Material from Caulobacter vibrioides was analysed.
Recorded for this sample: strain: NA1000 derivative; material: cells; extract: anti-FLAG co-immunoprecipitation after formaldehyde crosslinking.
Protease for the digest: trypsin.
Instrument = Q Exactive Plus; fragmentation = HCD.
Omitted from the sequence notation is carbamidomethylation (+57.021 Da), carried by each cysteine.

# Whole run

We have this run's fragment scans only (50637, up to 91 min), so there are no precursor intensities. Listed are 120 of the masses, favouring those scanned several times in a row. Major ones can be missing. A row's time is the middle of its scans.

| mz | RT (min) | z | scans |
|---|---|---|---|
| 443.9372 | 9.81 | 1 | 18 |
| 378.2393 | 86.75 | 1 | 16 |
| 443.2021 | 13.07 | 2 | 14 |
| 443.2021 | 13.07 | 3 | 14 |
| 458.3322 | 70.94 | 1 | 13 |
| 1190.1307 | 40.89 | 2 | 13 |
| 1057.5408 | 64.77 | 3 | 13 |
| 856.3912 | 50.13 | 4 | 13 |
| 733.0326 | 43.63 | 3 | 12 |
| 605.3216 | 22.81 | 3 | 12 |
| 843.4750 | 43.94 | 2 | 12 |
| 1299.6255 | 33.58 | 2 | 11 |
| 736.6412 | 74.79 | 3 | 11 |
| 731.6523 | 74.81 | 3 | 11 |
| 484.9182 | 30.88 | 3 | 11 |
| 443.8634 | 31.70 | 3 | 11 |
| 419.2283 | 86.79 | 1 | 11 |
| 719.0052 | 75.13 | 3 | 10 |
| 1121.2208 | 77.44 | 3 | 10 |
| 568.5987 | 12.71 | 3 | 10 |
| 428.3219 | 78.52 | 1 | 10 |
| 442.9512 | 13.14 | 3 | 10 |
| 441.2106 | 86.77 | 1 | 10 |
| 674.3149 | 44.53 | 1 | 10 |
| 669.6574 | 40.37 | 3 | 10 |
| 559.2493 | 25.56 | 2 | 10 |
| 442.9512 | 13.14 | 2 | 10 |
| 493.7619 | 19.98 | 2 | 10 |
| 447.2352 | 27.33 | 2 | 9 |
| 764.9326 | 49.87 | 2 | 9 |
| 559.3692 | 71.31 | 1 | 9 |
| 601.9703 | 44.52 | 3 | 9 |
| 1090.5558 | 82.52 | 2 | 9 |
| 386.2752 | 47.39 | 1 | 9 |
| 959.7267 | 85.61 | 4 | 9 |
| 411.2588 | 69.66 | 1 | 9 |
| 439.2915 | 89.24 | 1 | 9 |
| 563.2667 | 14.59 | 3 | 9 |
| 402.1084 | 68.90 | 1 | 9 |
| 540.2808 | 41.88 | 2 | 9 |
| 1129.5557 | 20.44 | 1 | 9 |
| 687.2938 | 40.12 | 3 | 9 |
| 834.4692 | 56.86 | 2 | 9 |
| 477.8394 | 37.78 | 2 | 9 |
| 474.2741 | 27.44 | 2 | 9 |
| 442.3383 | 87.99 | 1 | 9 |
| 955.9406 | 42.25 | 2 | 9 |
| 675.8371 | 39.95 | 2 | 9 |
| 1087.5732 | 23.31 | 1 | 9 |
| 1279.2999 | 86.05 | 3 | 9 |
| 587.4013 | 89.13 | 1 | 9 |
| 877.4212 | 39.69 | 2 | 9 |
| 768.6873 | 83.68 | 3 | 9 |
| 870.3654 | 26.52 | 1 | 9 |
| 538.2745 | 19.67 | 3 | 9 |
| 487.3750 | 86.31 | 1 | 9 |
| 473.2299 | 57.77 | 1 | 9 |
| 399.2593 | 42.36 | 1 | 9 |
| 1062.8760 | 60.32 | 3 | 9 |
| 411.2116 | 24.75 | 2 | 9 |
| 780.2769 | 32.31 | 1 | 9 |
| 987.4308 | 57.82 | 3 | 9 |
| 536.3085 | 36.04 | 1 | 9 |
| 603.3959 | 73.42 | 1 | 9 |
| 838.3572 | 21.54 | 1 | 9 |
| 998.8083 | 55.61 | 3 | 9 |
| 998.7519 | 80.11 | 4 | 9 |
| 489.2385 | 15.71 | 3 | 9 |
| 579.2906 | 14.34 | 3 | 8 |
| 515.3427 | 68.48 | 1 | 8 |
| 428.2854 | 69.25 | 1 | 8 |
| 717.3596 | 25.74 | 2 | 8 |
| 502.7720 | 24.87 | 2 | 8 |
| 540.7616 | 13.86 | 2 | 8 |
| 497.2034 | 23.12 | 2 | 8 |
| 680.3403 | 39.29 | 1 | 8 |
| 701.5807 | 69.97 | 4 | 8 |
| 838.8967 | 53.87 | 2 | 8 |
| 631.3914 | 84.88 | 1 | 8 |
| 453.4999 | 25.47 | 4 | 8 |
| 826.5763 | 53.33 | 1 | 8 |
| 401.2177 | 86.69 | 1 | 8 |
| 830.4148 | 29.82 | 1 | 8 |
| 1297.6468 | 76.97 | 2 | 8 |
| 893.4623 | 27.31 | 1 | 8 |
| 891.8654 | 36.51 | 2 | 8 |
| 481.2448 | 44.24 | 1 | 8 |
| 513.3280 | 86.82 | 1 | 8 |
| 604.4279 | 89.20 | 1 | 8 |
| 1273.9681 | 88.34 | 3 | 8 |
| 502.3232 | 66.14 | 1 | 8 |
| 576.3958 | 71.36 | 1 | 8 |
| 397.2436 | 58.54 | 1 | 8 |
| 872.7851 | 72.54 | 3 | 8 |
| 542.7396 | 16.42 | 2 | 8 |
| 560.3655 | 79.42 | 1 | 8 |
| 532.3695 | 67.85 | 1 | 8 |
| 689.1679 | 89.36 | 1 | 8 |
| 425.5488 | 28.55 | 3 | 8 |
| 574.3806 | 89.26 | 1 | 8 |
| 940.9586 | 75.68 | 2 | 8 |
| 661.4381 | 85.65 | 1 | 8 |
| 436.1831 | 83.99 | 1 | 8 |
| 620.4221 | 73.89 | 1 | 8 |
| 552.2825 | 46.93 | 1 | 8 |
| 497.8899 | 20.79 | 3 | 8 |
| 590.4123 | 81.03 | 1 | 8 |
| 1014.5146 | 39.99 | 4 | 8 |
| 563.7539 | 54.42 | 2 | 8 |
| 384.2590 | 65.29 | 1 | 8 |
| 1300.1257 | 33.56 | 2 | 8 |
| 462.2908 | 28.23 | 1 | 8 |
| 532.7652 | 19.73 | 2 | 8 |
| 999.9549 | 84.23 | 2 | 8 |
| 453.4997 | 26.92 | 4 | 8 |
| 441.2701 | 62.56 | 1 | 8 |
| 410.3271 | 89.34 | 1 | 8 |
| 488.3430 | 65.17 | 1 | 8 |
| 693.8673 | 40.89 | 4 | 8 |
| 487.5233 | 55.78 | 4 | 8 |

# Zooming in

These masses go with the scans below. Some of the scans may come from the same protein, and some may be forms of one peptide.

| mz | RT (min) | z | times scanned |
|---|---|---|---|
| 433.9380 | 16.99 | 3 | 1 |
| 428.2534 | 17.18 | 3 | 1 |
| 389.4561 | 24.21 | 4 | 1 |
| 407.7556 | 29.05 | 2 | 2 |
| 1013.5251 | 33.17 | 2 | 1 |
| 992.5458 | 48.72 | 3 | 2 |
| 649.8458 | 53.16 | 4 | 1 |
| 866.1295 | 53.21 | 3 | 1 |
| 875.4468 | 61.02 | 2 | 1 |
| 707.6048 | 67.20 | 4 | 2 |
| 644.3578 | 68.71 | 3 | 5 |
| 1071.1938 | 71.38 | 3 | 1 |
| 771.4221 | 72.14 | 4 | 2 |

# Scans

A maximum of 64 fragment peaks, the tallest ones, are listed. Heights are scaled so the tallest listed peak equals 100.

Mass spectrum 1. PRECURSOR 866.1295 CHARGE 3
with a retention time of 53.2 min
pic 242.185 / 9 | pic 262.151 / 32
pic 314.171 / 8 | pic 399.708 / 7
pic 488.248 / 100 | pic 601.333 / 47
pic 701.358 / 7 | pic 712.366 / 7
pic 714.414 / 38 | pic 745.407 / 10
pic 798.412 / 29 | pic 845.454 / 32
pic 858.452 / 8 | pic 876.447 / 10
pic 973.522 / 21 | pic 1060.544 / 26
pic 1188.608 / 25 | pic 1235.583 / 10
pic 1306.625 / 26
Top candidate: KLPDKAIDVIDEAGASQMLLPESR
Certainty: 90%
Ions assigned:
- 242.185: b2
- 262.151: y2
- 488.248: y4
- 601.333: y5
- 714.414: y6
- 845.454: y7
- 858.452: y16²⁺
- 876.447: b17²⁺
- 973.522: y8
- 1060.544: y9
- 1188.608: y11

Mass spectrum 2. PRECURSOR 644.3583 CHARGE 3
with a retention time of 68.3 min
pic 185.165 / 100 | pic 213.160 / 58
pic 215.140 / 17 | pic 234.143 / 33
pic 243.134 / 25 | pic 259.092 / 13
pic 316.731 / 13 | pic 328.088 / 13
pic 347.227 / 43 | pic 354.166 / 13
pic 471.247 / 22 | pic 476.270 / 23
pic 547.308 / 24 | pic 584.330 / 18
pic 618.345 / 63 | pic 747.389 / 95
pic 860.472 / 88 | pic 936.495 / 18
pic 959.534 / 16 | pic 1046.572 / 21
Top candidate: LVEELSTLSVLEAAELSK
Certainty: 99%
Ions assigned:
- 185.165: a2
- 213.160: b2
- 215.140: int(TL)
- 234.143: y2
- 243.134: int(EL)
- 259.092: int(EE)
- 347.227: y3
- 471.247: b4
- 476.270: y4
- 547.308: y5
- 584.330: b5
- 618.345: y6
- 747.389: y7
- 860.472: y8
- 959.534: y9
- 1046.572: y10

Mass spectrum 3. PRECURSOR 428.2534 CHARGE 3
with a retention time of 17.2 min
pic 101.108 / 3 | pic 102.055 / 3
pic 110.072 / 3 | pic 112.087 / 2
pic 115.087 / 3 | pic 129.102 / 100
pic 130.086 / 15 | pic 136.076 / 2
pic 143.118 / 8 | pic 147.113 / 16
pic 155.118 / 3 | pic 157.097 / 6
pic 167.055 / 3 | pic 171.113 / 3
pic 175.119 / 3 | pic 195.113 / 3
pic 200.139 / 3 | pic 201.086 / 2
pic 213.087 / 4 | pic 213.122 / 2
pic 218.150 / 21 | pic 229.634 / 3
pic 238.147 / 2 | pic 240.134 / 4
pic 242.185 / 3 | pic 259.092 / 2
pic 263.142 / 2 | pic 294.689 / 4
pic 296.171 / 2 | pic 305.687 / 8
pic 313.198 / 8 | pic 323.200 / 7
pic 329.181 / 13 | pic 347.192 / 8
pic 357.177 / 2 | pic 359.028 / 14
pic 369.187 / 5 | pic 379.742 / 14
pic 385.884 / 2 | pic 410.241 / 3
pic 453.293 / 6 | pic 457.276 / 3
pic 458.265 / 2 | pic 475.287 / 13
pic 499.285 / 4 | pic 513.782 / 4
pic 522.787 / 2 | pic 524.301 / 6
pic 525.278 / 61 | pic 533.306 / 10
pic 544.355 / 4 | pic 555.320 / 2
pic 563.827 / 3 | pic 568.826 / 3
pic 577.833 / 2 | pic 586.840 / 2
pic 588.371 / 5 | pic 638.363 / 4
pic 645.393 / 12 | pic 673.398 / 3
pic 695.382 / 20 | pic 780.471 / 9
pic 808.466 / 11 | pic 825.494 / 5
Top candidate: GVRPDLGLKEAK
Certainty: 99%
Ions assigned:
- 101.108: imm. K
- 102.055: imm. E
- 112.087: imm. R-NH3
- 129.102: a2
- 130.086: y1-NH3
- 143.118: int(LG-CO)
- 147.113: y1
- 157.097: b2
- 171.113: int(LG)
- 200.139: y2-H2O
- 201.086: int(EA)
- 213.087: int(PD)
- 218.150: y2
- 229.634: y4-NH3²⁺
- 238.147: y4²⁺
- 242.185: int(LK)
- 263.142: b5²⁺
- 294.689: y5²⁺
- 296.171: b3-NH3
- 313.198: b3
- 323.200: y6²⁺
- 329.181: y3-H2O
- 347.192: y3
- 369.187: int(RPD)
- 379.742: y7²⁺
- 457.276: y4-H2O
- 458.265: y4-NH3
- 475.287: y4
- 524.301: b10-H2O²⁺
- 525.278: b5
- 533.306: b10²⁺
- 555.320: y10-NH3²⁺
- 563.827: y10²⁺
- 568.826: b11²⁺
- 588.371: y5
- 638.363: b6
- 645.393: y6
- 695.382: b7
- 780.471: a8
- 808.466: b8

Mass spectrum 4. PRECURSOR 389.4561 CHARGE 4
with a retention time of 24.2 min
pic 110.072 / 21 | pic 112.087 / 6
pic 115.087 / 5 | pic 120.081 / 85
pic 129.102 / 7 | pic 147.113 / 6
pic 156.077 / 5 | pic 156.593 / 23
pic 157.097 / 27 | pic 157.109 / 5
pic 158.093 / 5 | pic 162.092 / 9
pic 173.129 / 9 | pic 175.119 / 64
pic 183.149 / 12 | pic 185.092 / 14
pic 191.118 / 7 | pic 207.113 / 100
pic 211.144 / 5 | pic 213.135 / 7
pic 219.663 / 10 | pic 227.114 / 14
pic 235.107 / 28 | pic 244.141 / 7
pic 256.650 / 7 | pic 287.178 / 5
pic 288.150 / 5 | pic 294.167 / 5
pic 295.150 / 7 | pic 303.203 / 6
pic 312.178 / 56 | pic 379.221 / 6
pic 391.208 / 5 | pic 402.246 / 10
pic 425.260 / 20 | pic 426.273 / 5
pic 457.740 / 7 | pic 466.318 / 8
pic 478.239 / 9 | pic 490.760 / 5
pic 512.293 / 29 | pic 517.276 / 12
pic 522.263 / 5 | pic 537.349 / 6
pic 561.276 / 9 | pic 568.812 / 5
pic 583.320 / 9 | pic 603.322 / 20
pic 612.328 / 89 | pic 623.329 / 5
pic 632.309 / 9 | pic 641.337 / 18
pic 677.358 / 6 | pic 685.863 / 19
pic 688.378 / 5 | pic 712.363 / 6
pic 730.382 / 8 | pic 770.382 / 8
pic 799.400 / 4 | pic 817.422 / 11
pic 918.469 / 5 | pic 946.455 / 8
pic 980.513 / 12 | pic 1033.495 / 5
Top candidate: PSFSRPLEESLHR
Certainty: 99%
Ions assigned:
- 110.072: imm. H
- 112.087: imm. R-NH3
- 120.081: imm. F
- 156.593: y2²⁺
- 157.097: a2
- 157.109: y1-H2O
- 158.093: y1-NH3
- 175.119: y1
- 183.149: int(PL-CO)
- 185.092: b2
- 207.113: int(SF-CO)
- 211.144: int(PL)
- 213.135: y3²⁺
- 235.107: int(SF)
- 244.141: int(SR)
- 256.650: y4²⁺
- 288.150: b5²⁺
- 294.167: y2-H2O
- 295.150: y2-NH3
- 312.178: y2
- 391.208: int(FSR)
- 425.260: y3
- 457.740: b8²⁺
- 478.239: int(SFSR)
- 490.760: y8²⁺
- 512.293: y4
- 522.263: b9²⁺
- 568.812: y9²⁺
- 603.322: y10-H2O²⁺
- 612.328: y10²⁺
- 623.329: y5-H2O
- 641.337: y5
- 685.863: y11²⁺
- 770.382: y6
- 980.513: y8

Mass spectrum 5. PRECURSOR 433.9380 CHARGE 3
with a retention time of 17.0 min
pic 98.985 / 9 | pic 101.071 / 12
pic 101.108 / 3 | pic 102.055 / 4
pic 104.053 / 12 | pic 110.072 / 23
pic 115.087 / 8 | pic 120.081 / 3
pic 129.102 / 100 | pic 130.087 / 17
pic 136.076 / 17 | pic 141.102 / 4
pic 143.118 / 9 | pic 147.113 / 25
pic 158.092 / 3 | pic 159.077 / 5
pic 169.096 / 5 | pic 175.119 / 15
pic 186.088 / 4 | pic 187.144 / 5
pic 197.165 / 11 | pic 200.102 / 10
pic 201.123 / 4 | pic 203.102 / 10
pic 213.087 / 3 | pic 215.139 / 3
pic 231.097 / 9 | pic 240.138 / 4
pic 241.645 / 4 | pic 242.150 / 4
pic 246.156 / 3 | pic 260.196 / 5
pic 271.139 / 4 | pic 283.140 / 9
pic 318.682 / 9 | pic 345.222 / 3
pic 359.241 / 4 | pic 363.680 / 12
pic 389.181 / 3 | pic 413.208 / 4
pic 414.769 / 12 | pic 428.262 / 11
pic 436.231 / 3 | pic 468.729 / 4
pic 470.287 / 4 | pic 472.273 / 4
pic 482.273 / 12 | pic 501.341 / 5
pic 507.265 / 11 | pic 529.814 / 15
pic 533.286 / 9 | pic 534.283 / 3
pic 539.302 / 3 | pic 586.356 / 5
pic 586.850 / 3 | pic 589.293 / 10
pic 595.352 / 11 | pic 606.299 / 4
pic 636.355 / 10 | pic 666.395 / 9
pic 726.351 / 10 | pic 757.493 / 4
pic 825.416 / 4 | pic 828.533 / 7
Top candidate: KLTEAGAKIQIK
Certainty: 99%
Ions assigned:
- 101.071: imm. Q
- 101.108: a1
- 102.055: imm. E
- 129.102: y1-H2O
- 130.087: y1-NH3
- 147.113: y1
- 200.102: int(AGA)
- 260.196: y2
- 414.769: y8²⁺
- 428.262: p-NH3³⁺
- 470.287: y9-H2O²⁺
- 472.273: b4
- 501.341: y4
- 529.814: y10²⁺
- 586.356: y11²⁺
- 757.493: y7
- 828.533: y8
Probable second peptide in the scan: VQHAAMAAQVHDDIAR (4+), giving y1 175.119, y2 246.156, y3 359.241, b4 436.231, b5 507.265, y5 589.293, y6 726.351, y7 825.416

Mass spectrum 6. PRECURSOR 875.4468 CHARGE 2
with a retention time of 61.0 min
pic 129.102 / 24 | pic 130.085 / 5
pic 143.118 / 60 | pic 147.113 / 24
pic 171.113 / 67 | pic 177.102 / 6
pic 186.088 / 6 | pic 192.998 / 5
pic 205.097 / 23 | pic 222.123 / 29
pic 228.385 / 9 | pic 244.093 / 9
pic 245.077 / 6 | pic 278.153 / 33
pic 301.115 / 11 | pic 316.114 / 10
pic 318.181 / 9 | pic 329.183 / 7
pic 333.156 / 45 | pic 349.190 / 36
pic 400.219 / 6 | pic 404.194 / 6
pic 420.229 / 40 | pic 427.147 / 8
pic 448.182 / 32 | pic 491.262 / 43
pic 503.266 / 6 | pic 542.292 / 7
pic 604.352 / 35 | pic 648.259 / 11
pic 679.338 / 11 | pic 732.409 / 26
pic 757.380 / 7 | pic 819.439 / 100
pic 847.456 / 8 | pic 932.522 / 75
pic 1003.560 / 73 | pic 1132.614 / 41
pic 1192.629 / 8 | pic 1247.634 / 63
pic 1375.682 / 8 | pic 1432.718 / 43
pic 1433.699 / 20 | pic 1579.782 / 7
Top candidate: AVFGQDEALSQLAAAMK
Certainty: 99%
Ions assigned:
- 129.102: y1-H2O
- 130.085: y1-NH3
- 143.118: a2
- 147.113: y1
- 171.113: b2
- 177.102: int(FG-CO)
- 186.088: int(GQ)
- 205.097: int(FG)
- 244.093: int(QD)
- 245.077: int(DE)
- 278.153: y2
- 301.115: int(GQD)
- 316.114: int(DEA)
- 318.181: b3
- 329.183: int(LSQ)
- 333.156: int(FGQ)
- 349.190: y3
- 400.219: int(ALSQ)
- 420.229: y4
- 448.182: int(FGQD)
- 491.262: y5
- 503.266: b5
- 604.352: y6
- 679.338: y13-H2O²⁺
- 732.409: y7
- 819.439: y8
- 932.522: y9
- 1003.560: y10
- 1132.614: y11
- 1247.634: y12
- 1375.682: y13
- 1432.718: y14
- 1579.782: y15

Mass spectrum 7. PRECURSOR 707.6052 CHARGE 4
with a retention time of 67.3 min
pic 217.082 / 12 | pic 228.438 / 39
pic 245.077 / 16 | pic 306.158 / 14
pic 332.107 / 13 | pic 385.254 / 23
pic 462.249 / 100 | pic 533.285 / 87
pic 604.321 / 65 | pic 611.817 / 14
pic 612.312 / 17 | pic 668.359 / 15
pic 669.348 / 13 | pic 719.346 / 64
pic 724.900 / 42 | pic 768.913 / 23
Top candidate: KHEYATLEHLLLSLTDDEDAAGVMR
Certainty: 90%
Ions assigned:
- 217.082: int(TD)
- 245.077: int(DE)
- 306.158: y2
- 332.107: int(TDD)
- 462.249: y4
- 533.285: y5
- 604.321: y6
- 611.817: b10²⁺
- 668.359: b11²⁺
- 719.346: y7
- 724.900: b12²⁺

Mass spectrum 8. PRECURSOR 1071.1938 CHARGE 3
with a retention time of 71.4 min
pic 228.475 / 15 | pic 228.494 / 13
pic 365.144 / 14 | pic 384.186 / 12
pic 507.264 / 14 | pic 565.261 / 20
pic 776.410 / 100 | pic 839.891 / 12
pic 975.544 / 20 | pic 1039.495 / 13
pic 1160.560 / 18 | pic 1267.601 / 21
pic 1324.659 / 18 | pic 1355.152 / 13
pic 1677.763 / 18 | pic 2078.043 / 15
Top candidate: SLSNYLDVELTSLVVDDEEDAKPTAGFQR
Certainty: 90%
Ions assigned:
- 365.144: int(SNY)
- 384.186: b4-H2O
- 507.264: y4
- 565.261: b5
- 776.410: y7
- 975.544: y9
- 1039.495: y19²⁺
- 1160.560: y21²⁺
- 1267.601: y23²⁺
- 1677.763: y15
- 2078.043: y19

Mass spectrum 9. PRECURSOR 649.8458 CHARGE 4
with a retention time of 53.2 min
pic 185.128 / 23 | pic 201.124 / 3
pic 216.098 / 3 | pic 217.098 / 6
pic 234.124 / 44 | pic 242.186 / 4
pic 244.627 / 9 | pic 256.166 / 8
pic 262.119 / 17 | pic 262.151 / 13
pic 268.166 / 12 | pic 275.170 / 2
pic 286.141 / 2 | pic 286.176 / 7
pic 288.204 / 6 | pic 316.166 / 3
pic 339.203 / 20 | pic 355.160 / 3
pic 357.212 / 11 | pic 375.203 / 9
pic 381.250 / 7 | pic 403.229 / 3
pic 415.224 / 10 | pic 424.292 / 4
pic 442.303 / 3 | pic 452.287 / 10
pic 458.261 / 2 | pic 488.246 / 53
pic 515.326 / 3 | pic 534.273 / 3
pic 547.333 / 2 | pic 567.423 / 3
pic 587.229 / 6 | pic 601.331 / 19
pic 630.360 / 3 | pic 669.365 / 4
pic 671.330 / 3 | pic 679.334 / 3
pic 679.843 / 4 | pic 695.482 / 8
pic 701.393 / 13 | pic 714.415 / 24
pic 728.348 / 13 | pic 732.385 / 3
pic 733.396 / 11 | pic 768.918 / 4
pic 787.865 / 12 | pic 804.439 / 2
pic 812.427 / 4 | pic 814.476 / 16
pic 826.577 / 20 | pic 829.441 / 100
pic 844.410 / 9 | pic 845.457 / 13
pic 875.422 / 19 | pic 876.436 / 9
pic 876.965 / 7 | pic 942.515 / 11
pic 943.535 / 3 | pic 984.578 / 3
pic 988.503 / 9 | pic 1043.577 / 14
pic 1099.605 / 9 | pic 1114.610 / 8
Same neutral mass as scan 1, at another charge and at about the same time. The peaks in common include that scan's b2, y2, y4, y5, y6 and y7.
Top candidate: KLPDKAIDVIDEAGASQMLLPESR
Certainty: 98%
Ions assigned:
- 216.098: int(GAS)
- 242.186: b2
- 244.627: y4²⁺
- 256.166: b7³⁺
- 262.151: y2
- 488.246: y4
- 547.333: b10²⁺
- 601.331: y5
- 669.365: b12²⁺
- 714.415: y6
- 733.396: b14²⁺
- 768.918: b15²⁺
- 812.427: b16²⁺
- 845.457: y7
Probable second peptide in the scan: ALATLPSLDELR (2+), giving b2 185.128, y2 288.204, b4 357.212, y6 732.385, y7 829.441, y9 1043.577, y10 1114.610

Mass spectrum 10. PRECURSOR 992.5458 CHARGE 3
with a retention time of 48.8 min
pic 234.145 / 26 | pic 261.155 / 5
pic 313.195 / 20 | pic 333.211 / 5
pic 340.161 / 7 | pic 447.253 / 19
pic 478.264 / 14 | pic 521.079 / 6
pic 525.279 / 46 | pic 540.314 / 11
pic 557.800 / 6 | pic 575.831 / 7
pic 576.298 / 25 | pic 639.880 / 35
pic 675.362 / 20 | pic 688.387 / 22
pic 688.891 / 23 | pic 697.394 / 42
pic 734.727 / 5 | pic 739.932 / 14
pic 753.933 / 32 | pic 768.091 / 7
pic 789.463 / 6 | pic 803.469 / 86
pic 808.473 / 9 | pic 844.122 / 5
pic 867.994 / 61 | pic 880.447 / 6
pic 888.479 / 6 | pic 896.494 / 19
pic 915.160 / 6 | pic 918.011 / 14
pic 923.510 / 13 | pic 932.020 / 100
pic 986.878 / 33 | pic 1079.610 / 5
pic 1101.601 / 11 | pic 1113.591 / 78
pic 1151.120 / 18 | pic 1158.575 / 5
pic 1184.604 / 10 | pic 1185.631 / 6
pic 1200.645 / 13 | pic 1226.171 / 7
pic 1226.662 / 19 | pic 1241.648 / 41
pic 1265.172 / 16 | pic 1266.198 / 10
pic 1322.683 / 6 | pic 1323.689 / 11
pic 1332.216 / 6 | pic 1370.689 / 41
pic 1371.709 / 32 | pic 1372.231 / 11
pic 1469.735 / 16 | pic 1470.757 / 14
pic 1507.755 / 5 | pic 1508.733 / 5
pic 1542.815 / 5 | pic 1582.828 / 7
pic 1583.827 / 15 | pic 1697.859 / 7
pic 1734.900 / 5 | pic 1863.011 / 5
Compared with scan 3, this peptide measures about 1692.88 Da heavier. Recurring here: scan 3's b3, b5 and b8. Moved by the same mass, divided by the ion's charge: scan 3's y7²⁺ to 1226.171 (y23²⁺ here).
Top candidate: GVRPDLGLK[Methyl]EAKDLVEGAPQNVVENVSK
Certainty: 60%
Alternative assignments: GVRPDLGLKE[Methyl]AKDLVEGAPQNVVENVSK, probability 30%
These differ only in where the modification sits.
Ions assigned, taking the likeliest candidate:
- 234.145: y2
- 313.195: b3
- 333.211: y3
- 340.161: int(PQN)
- 447.253: y4
- 525.279: b5
- 540.314: b10²⁺
- 575.831: b11²⁺
- 576.298: y5
- 639.880: b12²⁺
- 675.362: y6
- 688.387: b13-H2O²⁺
- 688.891: b13-NH3²⁺
- 697.394: b13²⁺
- 753.933: b14²⁺
- 803.469: b15²⁺
- 808.473: b8
- 867.994: b16²⁺
- 888.479: y8
- 896.494: b17²⁺
- 923.510: b18-NH3²⁺
- 932.020: b18²⁺
- 986.878: p-NH3³⁺
- 1079.610: b10
- 1101.601: b21²⁺
- 1113.591: y10
- 1151.120: b22²⁺
- 1184.604: y11
- 1200.645: b23²⁺
- 1226.171: y23²⁺
- 1226.662: y23²⁺ M+1
- 1241.648: y12
- 1265.172: b24²⁺
- 1323.689: y25-NH3²⁺
- 1332.216: y25²⁺
- 1370.689: y13
- 1469.735: y14
- 1582.828: y15
- 1697.859: y16
- 1863.011: b18

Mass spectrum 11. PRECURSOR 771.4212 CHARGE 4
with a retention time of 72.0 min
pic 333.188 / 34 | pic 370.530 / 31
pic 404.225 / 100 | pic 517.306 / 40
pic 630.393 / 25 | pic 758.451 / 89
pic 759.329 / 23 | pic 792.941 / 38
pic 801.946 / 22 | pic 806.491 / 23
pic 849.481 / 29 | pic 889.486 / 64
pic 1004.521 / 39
Top candidate: KIVTHQVPEVLEGATIYSLDMGALLAGTR
Certainty: 90%
Ions assigned:
- 333.188: y3
- 404.225: y4
- 517.306: y5
- 630.393: y6
- 758.451: y8
- 792.941: b15-H2O²⁺
- 801.946: b15²⁺
- 806.491: b7
- 849.481: b16-H2O²⁺
- 889.486: y9
- 1004.521: y10

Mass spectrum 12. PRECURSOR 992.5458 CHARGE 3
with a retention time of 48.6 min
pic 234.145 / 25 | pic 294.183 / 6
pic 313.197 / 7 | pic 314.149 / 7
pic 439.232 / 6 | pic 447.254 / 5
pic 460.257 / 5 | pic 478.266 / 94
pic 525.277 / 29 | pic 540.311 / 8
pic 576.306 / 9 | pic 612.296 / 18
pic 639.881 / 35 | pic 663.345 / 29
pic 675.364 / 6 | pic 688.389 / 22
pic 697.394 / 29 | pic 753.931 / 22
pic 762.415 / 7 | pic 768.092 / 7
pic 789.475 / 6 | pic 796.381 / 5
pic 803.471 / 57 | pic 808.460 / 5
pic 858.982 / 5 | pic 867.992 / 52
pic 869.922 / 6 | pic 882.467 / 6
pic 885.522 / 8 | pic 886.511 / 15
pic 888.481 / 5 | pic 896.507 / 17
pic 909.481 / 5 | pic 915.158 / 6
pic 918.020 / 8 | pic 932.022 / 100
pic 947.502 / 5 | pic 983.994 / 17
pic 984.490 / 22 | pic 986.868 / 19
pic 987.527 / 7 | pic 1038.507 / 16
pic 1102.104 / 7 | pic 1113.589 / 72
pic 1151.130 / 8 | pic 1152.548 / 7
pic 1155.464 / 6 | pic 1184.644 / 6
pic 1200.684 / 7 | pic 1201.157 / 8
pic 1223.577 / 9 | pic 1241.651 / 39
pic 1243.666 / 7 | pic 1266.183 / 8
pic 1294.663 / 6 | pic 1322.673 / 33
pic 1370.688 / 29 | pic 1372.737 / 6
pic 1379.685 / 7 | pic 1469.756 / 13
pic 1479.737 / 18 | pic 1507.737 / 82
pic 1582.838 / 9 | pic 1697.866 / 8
Relative to scan 3, the neutral mass is about 1692.88 Da heavier. The peaks in common include that scan's b3, b5 and b8.
Top candidate: GVRPDLGLK[Methyl]EAKDLVEGAPQNVVENVSK
Certainty: 50%
Alternative assignments: GVRPDLGLKE[Methyl]AKDLVEGAPQNVVENVSK, probability 25%; GVRPDLGLKEAK[Methyl]DLVEGAPQNVVENVSK, probability 10%
These differ only in where the modification sits.
Ions assigned, taking the likeliest candidate:
- 234.145: y2
- 313.197: b3
- 439.232: int(PQNV)
- 447.254: y4
- 525.277: b5
- 540.311: b10²⁺
- 576.306: y5
- 639.881: b12²⁺
- 675.364: y6
- 688.389: b13-H2O²⁺
- 697.394: b13²⁺
- 753.931: b14²⁺
- 803.471: b15²⁺
- 808.460: b8
- 858.982: b16-H2O²⁺
- 867.992: b16²⁺
- 888.481: y8
- 896.507: b17²⁺
- 932.022: b18²⁺
- 986.868: p-NH3³⁺
- 1113.589: y10
- 1151.130: b22²⁺
- 1184.644: y11
- 1200.684: b23²⁺
- 1241.651: y12
- 1370.688: y13
- 1469.756: y14
- 1582.838: y15
- 1697.866: y16

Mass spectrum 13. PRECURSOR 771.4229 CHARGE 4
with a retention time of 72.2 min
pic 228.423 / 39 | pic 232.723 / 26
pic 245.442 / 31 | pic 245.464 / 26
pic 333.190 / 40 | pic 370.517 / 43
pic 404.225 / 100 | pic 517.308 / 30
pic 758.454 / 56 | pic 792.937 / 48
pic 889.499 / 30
The same precursor as scan 11 and at about the same time. Recurring here: that scan's y3, y4, y5, y8 and y9.
Top candidate: KIVTHQVPEVLEGATIYSLDMGALLAGTR
Certainty: 60%
Ions assigned:
- 333.190: y3
- 404.225: y4
- 517.308: y5
- 758.454: y8
- 792.937: b15-H2O²⁺
- 889.499: y9

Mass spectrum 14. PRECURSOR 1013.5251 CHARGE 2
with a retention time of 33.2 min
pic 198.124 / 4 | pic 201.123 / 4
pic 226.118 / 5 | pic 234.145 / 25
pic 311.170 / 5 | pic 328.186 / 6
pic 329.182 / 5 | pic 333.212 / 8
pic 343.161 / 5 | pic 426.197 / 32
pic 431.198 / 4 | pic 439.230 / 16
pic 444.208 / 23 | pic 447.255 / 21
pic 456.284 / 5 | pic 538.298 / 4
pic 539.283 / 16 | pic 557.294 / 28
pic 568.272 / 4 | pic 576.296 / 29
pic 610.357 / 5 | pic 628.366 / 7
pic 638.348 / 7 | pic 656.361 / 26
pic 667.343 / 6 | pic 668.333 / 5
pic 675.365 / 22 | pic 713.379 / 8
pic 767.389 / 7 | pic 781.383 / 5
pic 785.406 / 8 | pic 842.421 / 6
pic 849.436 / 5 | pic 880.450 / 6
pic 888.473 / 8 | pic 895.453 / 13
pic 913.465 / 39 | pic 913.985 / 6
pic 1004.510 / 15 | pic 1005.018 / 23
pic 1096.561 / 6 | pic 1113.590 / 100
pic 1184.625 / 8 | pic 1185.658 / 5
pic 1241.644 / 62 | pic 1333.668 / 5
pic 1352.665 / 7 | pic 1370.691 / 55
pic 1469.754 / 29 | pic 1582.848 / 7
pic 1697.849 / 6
Top candidate: EAKDLVEGAPQNVVENVSK
Certainty: 99%
Ions assigned:
- 198.124: int(PQ-CO)
- 226.118: int(PQ)
- 234.145: y2
- 311.170: b3-H2O
- 328.186: int(DLV)
- 329.182: b3
- 333.212: y3
- 343.161: int(VEN)
- 426.197: b4-H2O
- 439.230: int(PQNV)
- 444.208: b4
- 447.255: y4
- 456.284: int(KDLV)
- 538.298: int(PQNVV)
- 539.283: b5-H2O
- 557.294: b5
- 576.296: y5
- 628.366: a6
- 638.348: b6-H2O
- 656.361: b6
- 667.343: b13-H2O²⁺
- 675.365: y6
- 767.389: b7-H2O
- 785.406: b7
- 842.421: b8
- 849.436: y16²⁺
- 888.473: y8
- 895.453: b9-H2O
- 913.465: b9
- 1004.510: p-H2O²⁺
- 1005.018: p-NH3²⁺
- 1096.561: y10-NH3
- 1113.590: y10
- 1184.625: y11
- 1241.644: y12
- 1333.668: b13-H2O
- 1352.665: y13-H2O
- 1370.691: y13
- 1469.754: y14
- 1582.848: y15
- 1697.849: y16

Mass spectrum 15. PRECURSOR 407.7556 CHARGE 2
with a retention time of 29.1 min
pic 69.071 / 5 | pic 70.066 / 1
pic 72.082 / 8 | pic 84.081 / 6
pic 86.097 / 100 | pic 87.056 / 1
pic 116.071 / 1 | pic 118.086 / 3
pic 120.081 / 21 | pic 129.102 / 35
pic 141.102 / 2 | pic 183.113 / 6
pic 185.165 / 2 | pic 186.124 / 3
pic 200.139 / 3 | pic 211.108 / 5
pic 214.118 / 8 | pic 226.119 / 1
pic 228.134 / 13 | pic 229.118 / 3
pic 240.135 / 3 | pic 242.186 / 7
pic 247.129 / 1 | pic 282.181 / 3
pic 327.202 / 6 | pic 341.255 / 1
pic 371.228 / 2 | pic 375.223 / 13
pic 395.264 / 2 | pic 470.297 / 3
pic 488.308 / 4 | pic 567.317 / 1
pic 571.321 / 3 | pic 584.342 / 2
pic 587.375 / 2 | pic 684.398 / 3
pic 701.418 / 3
Top candidate: INVIKEV
Certainty: 99%
Ions assigned:
- 72.082: imm. V
- 84.081: imm. K-NH3
- 86.097: imm. L/I
- 87.056: imm. N
- 118.086: y1
- 186.124: int(NV-CO)
- 200.139: a2
- 211.108: b2-NH3
- 214.118: int(NV)
- 228.134: b2
- 229.118: y2-H2O
- 242.186: int(IK)
- 247.129: y2
- 327.202: b3
- 341.255: int(VIK)
- 371.228: int(IKE)
- 375.223: y3
- 470.297: y4-H2O
- 488.308: y4
- 587.375: y5
- 684.398: y6-NH3
- 701.418: y6

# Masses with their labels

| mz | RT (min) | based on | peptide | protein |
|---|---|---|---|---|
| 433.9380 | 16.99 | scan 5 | KLTEAGAKIQIK | rplL |
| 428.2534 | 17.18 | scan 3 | GVRPDLGLKEAK | rplL |
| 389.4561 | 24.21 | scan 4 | PSFSRPLEESLHR | clpA |
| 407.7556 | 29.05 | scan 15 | INVIKEV | rplL |
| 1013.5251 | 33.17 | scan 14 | EAKDLVEGAPQNVVENVSK | rplL |
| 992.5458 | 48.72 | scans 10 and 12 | GVRPDLGLK[Methyl]EAKDLVEGAPQNVVENVSK (site uncertain) | rplL |
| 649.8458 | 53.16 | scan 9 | KLPDKAIDVIDEAGASQMLLPESR | clpA |
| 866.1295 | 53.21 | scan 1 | KLPDKAIDVIDEAGASQMLLPESR | clpA |
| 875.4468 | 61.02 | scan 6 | AVFGQDEALSQLAAAMK | clpA |
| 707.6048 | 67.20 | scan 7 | KHEYATLEHLLLSLTDDEDAAGVMR | clpA |
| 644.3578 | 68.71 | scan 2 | LVEELSTLSVLEAAELSK | rplL |
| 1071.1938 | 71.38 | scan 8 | SLSNYLDVELTSLVVDDEEDAKPTAGFQR | clpA |
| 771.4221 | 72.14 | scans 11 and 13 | KIVTHQVPEVLEGATIYSLDMGALLAGTR | clpA |

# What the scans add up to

- Scans 1, 4, 6, 7, 8, 9 and 11: 6 peptides of ATP-dependent clp protease ATP-binding subunit ClpA (clpA, A0A0H3C9D6). These scans cover residues 2-14, 23-47, 59-87, 242-270, 405-428 and 471-487 of its 776 residues. Scan 13 may belong here too.
- Scans 2, 3, 5, 10, 12, 14 and 15: 6 peptides of Large ribosomal subunit protein bL12 (rplL, B8GZW2). These scans cover residues 7-24, 72-78, 80-107 and 116-127 of its 127 residues.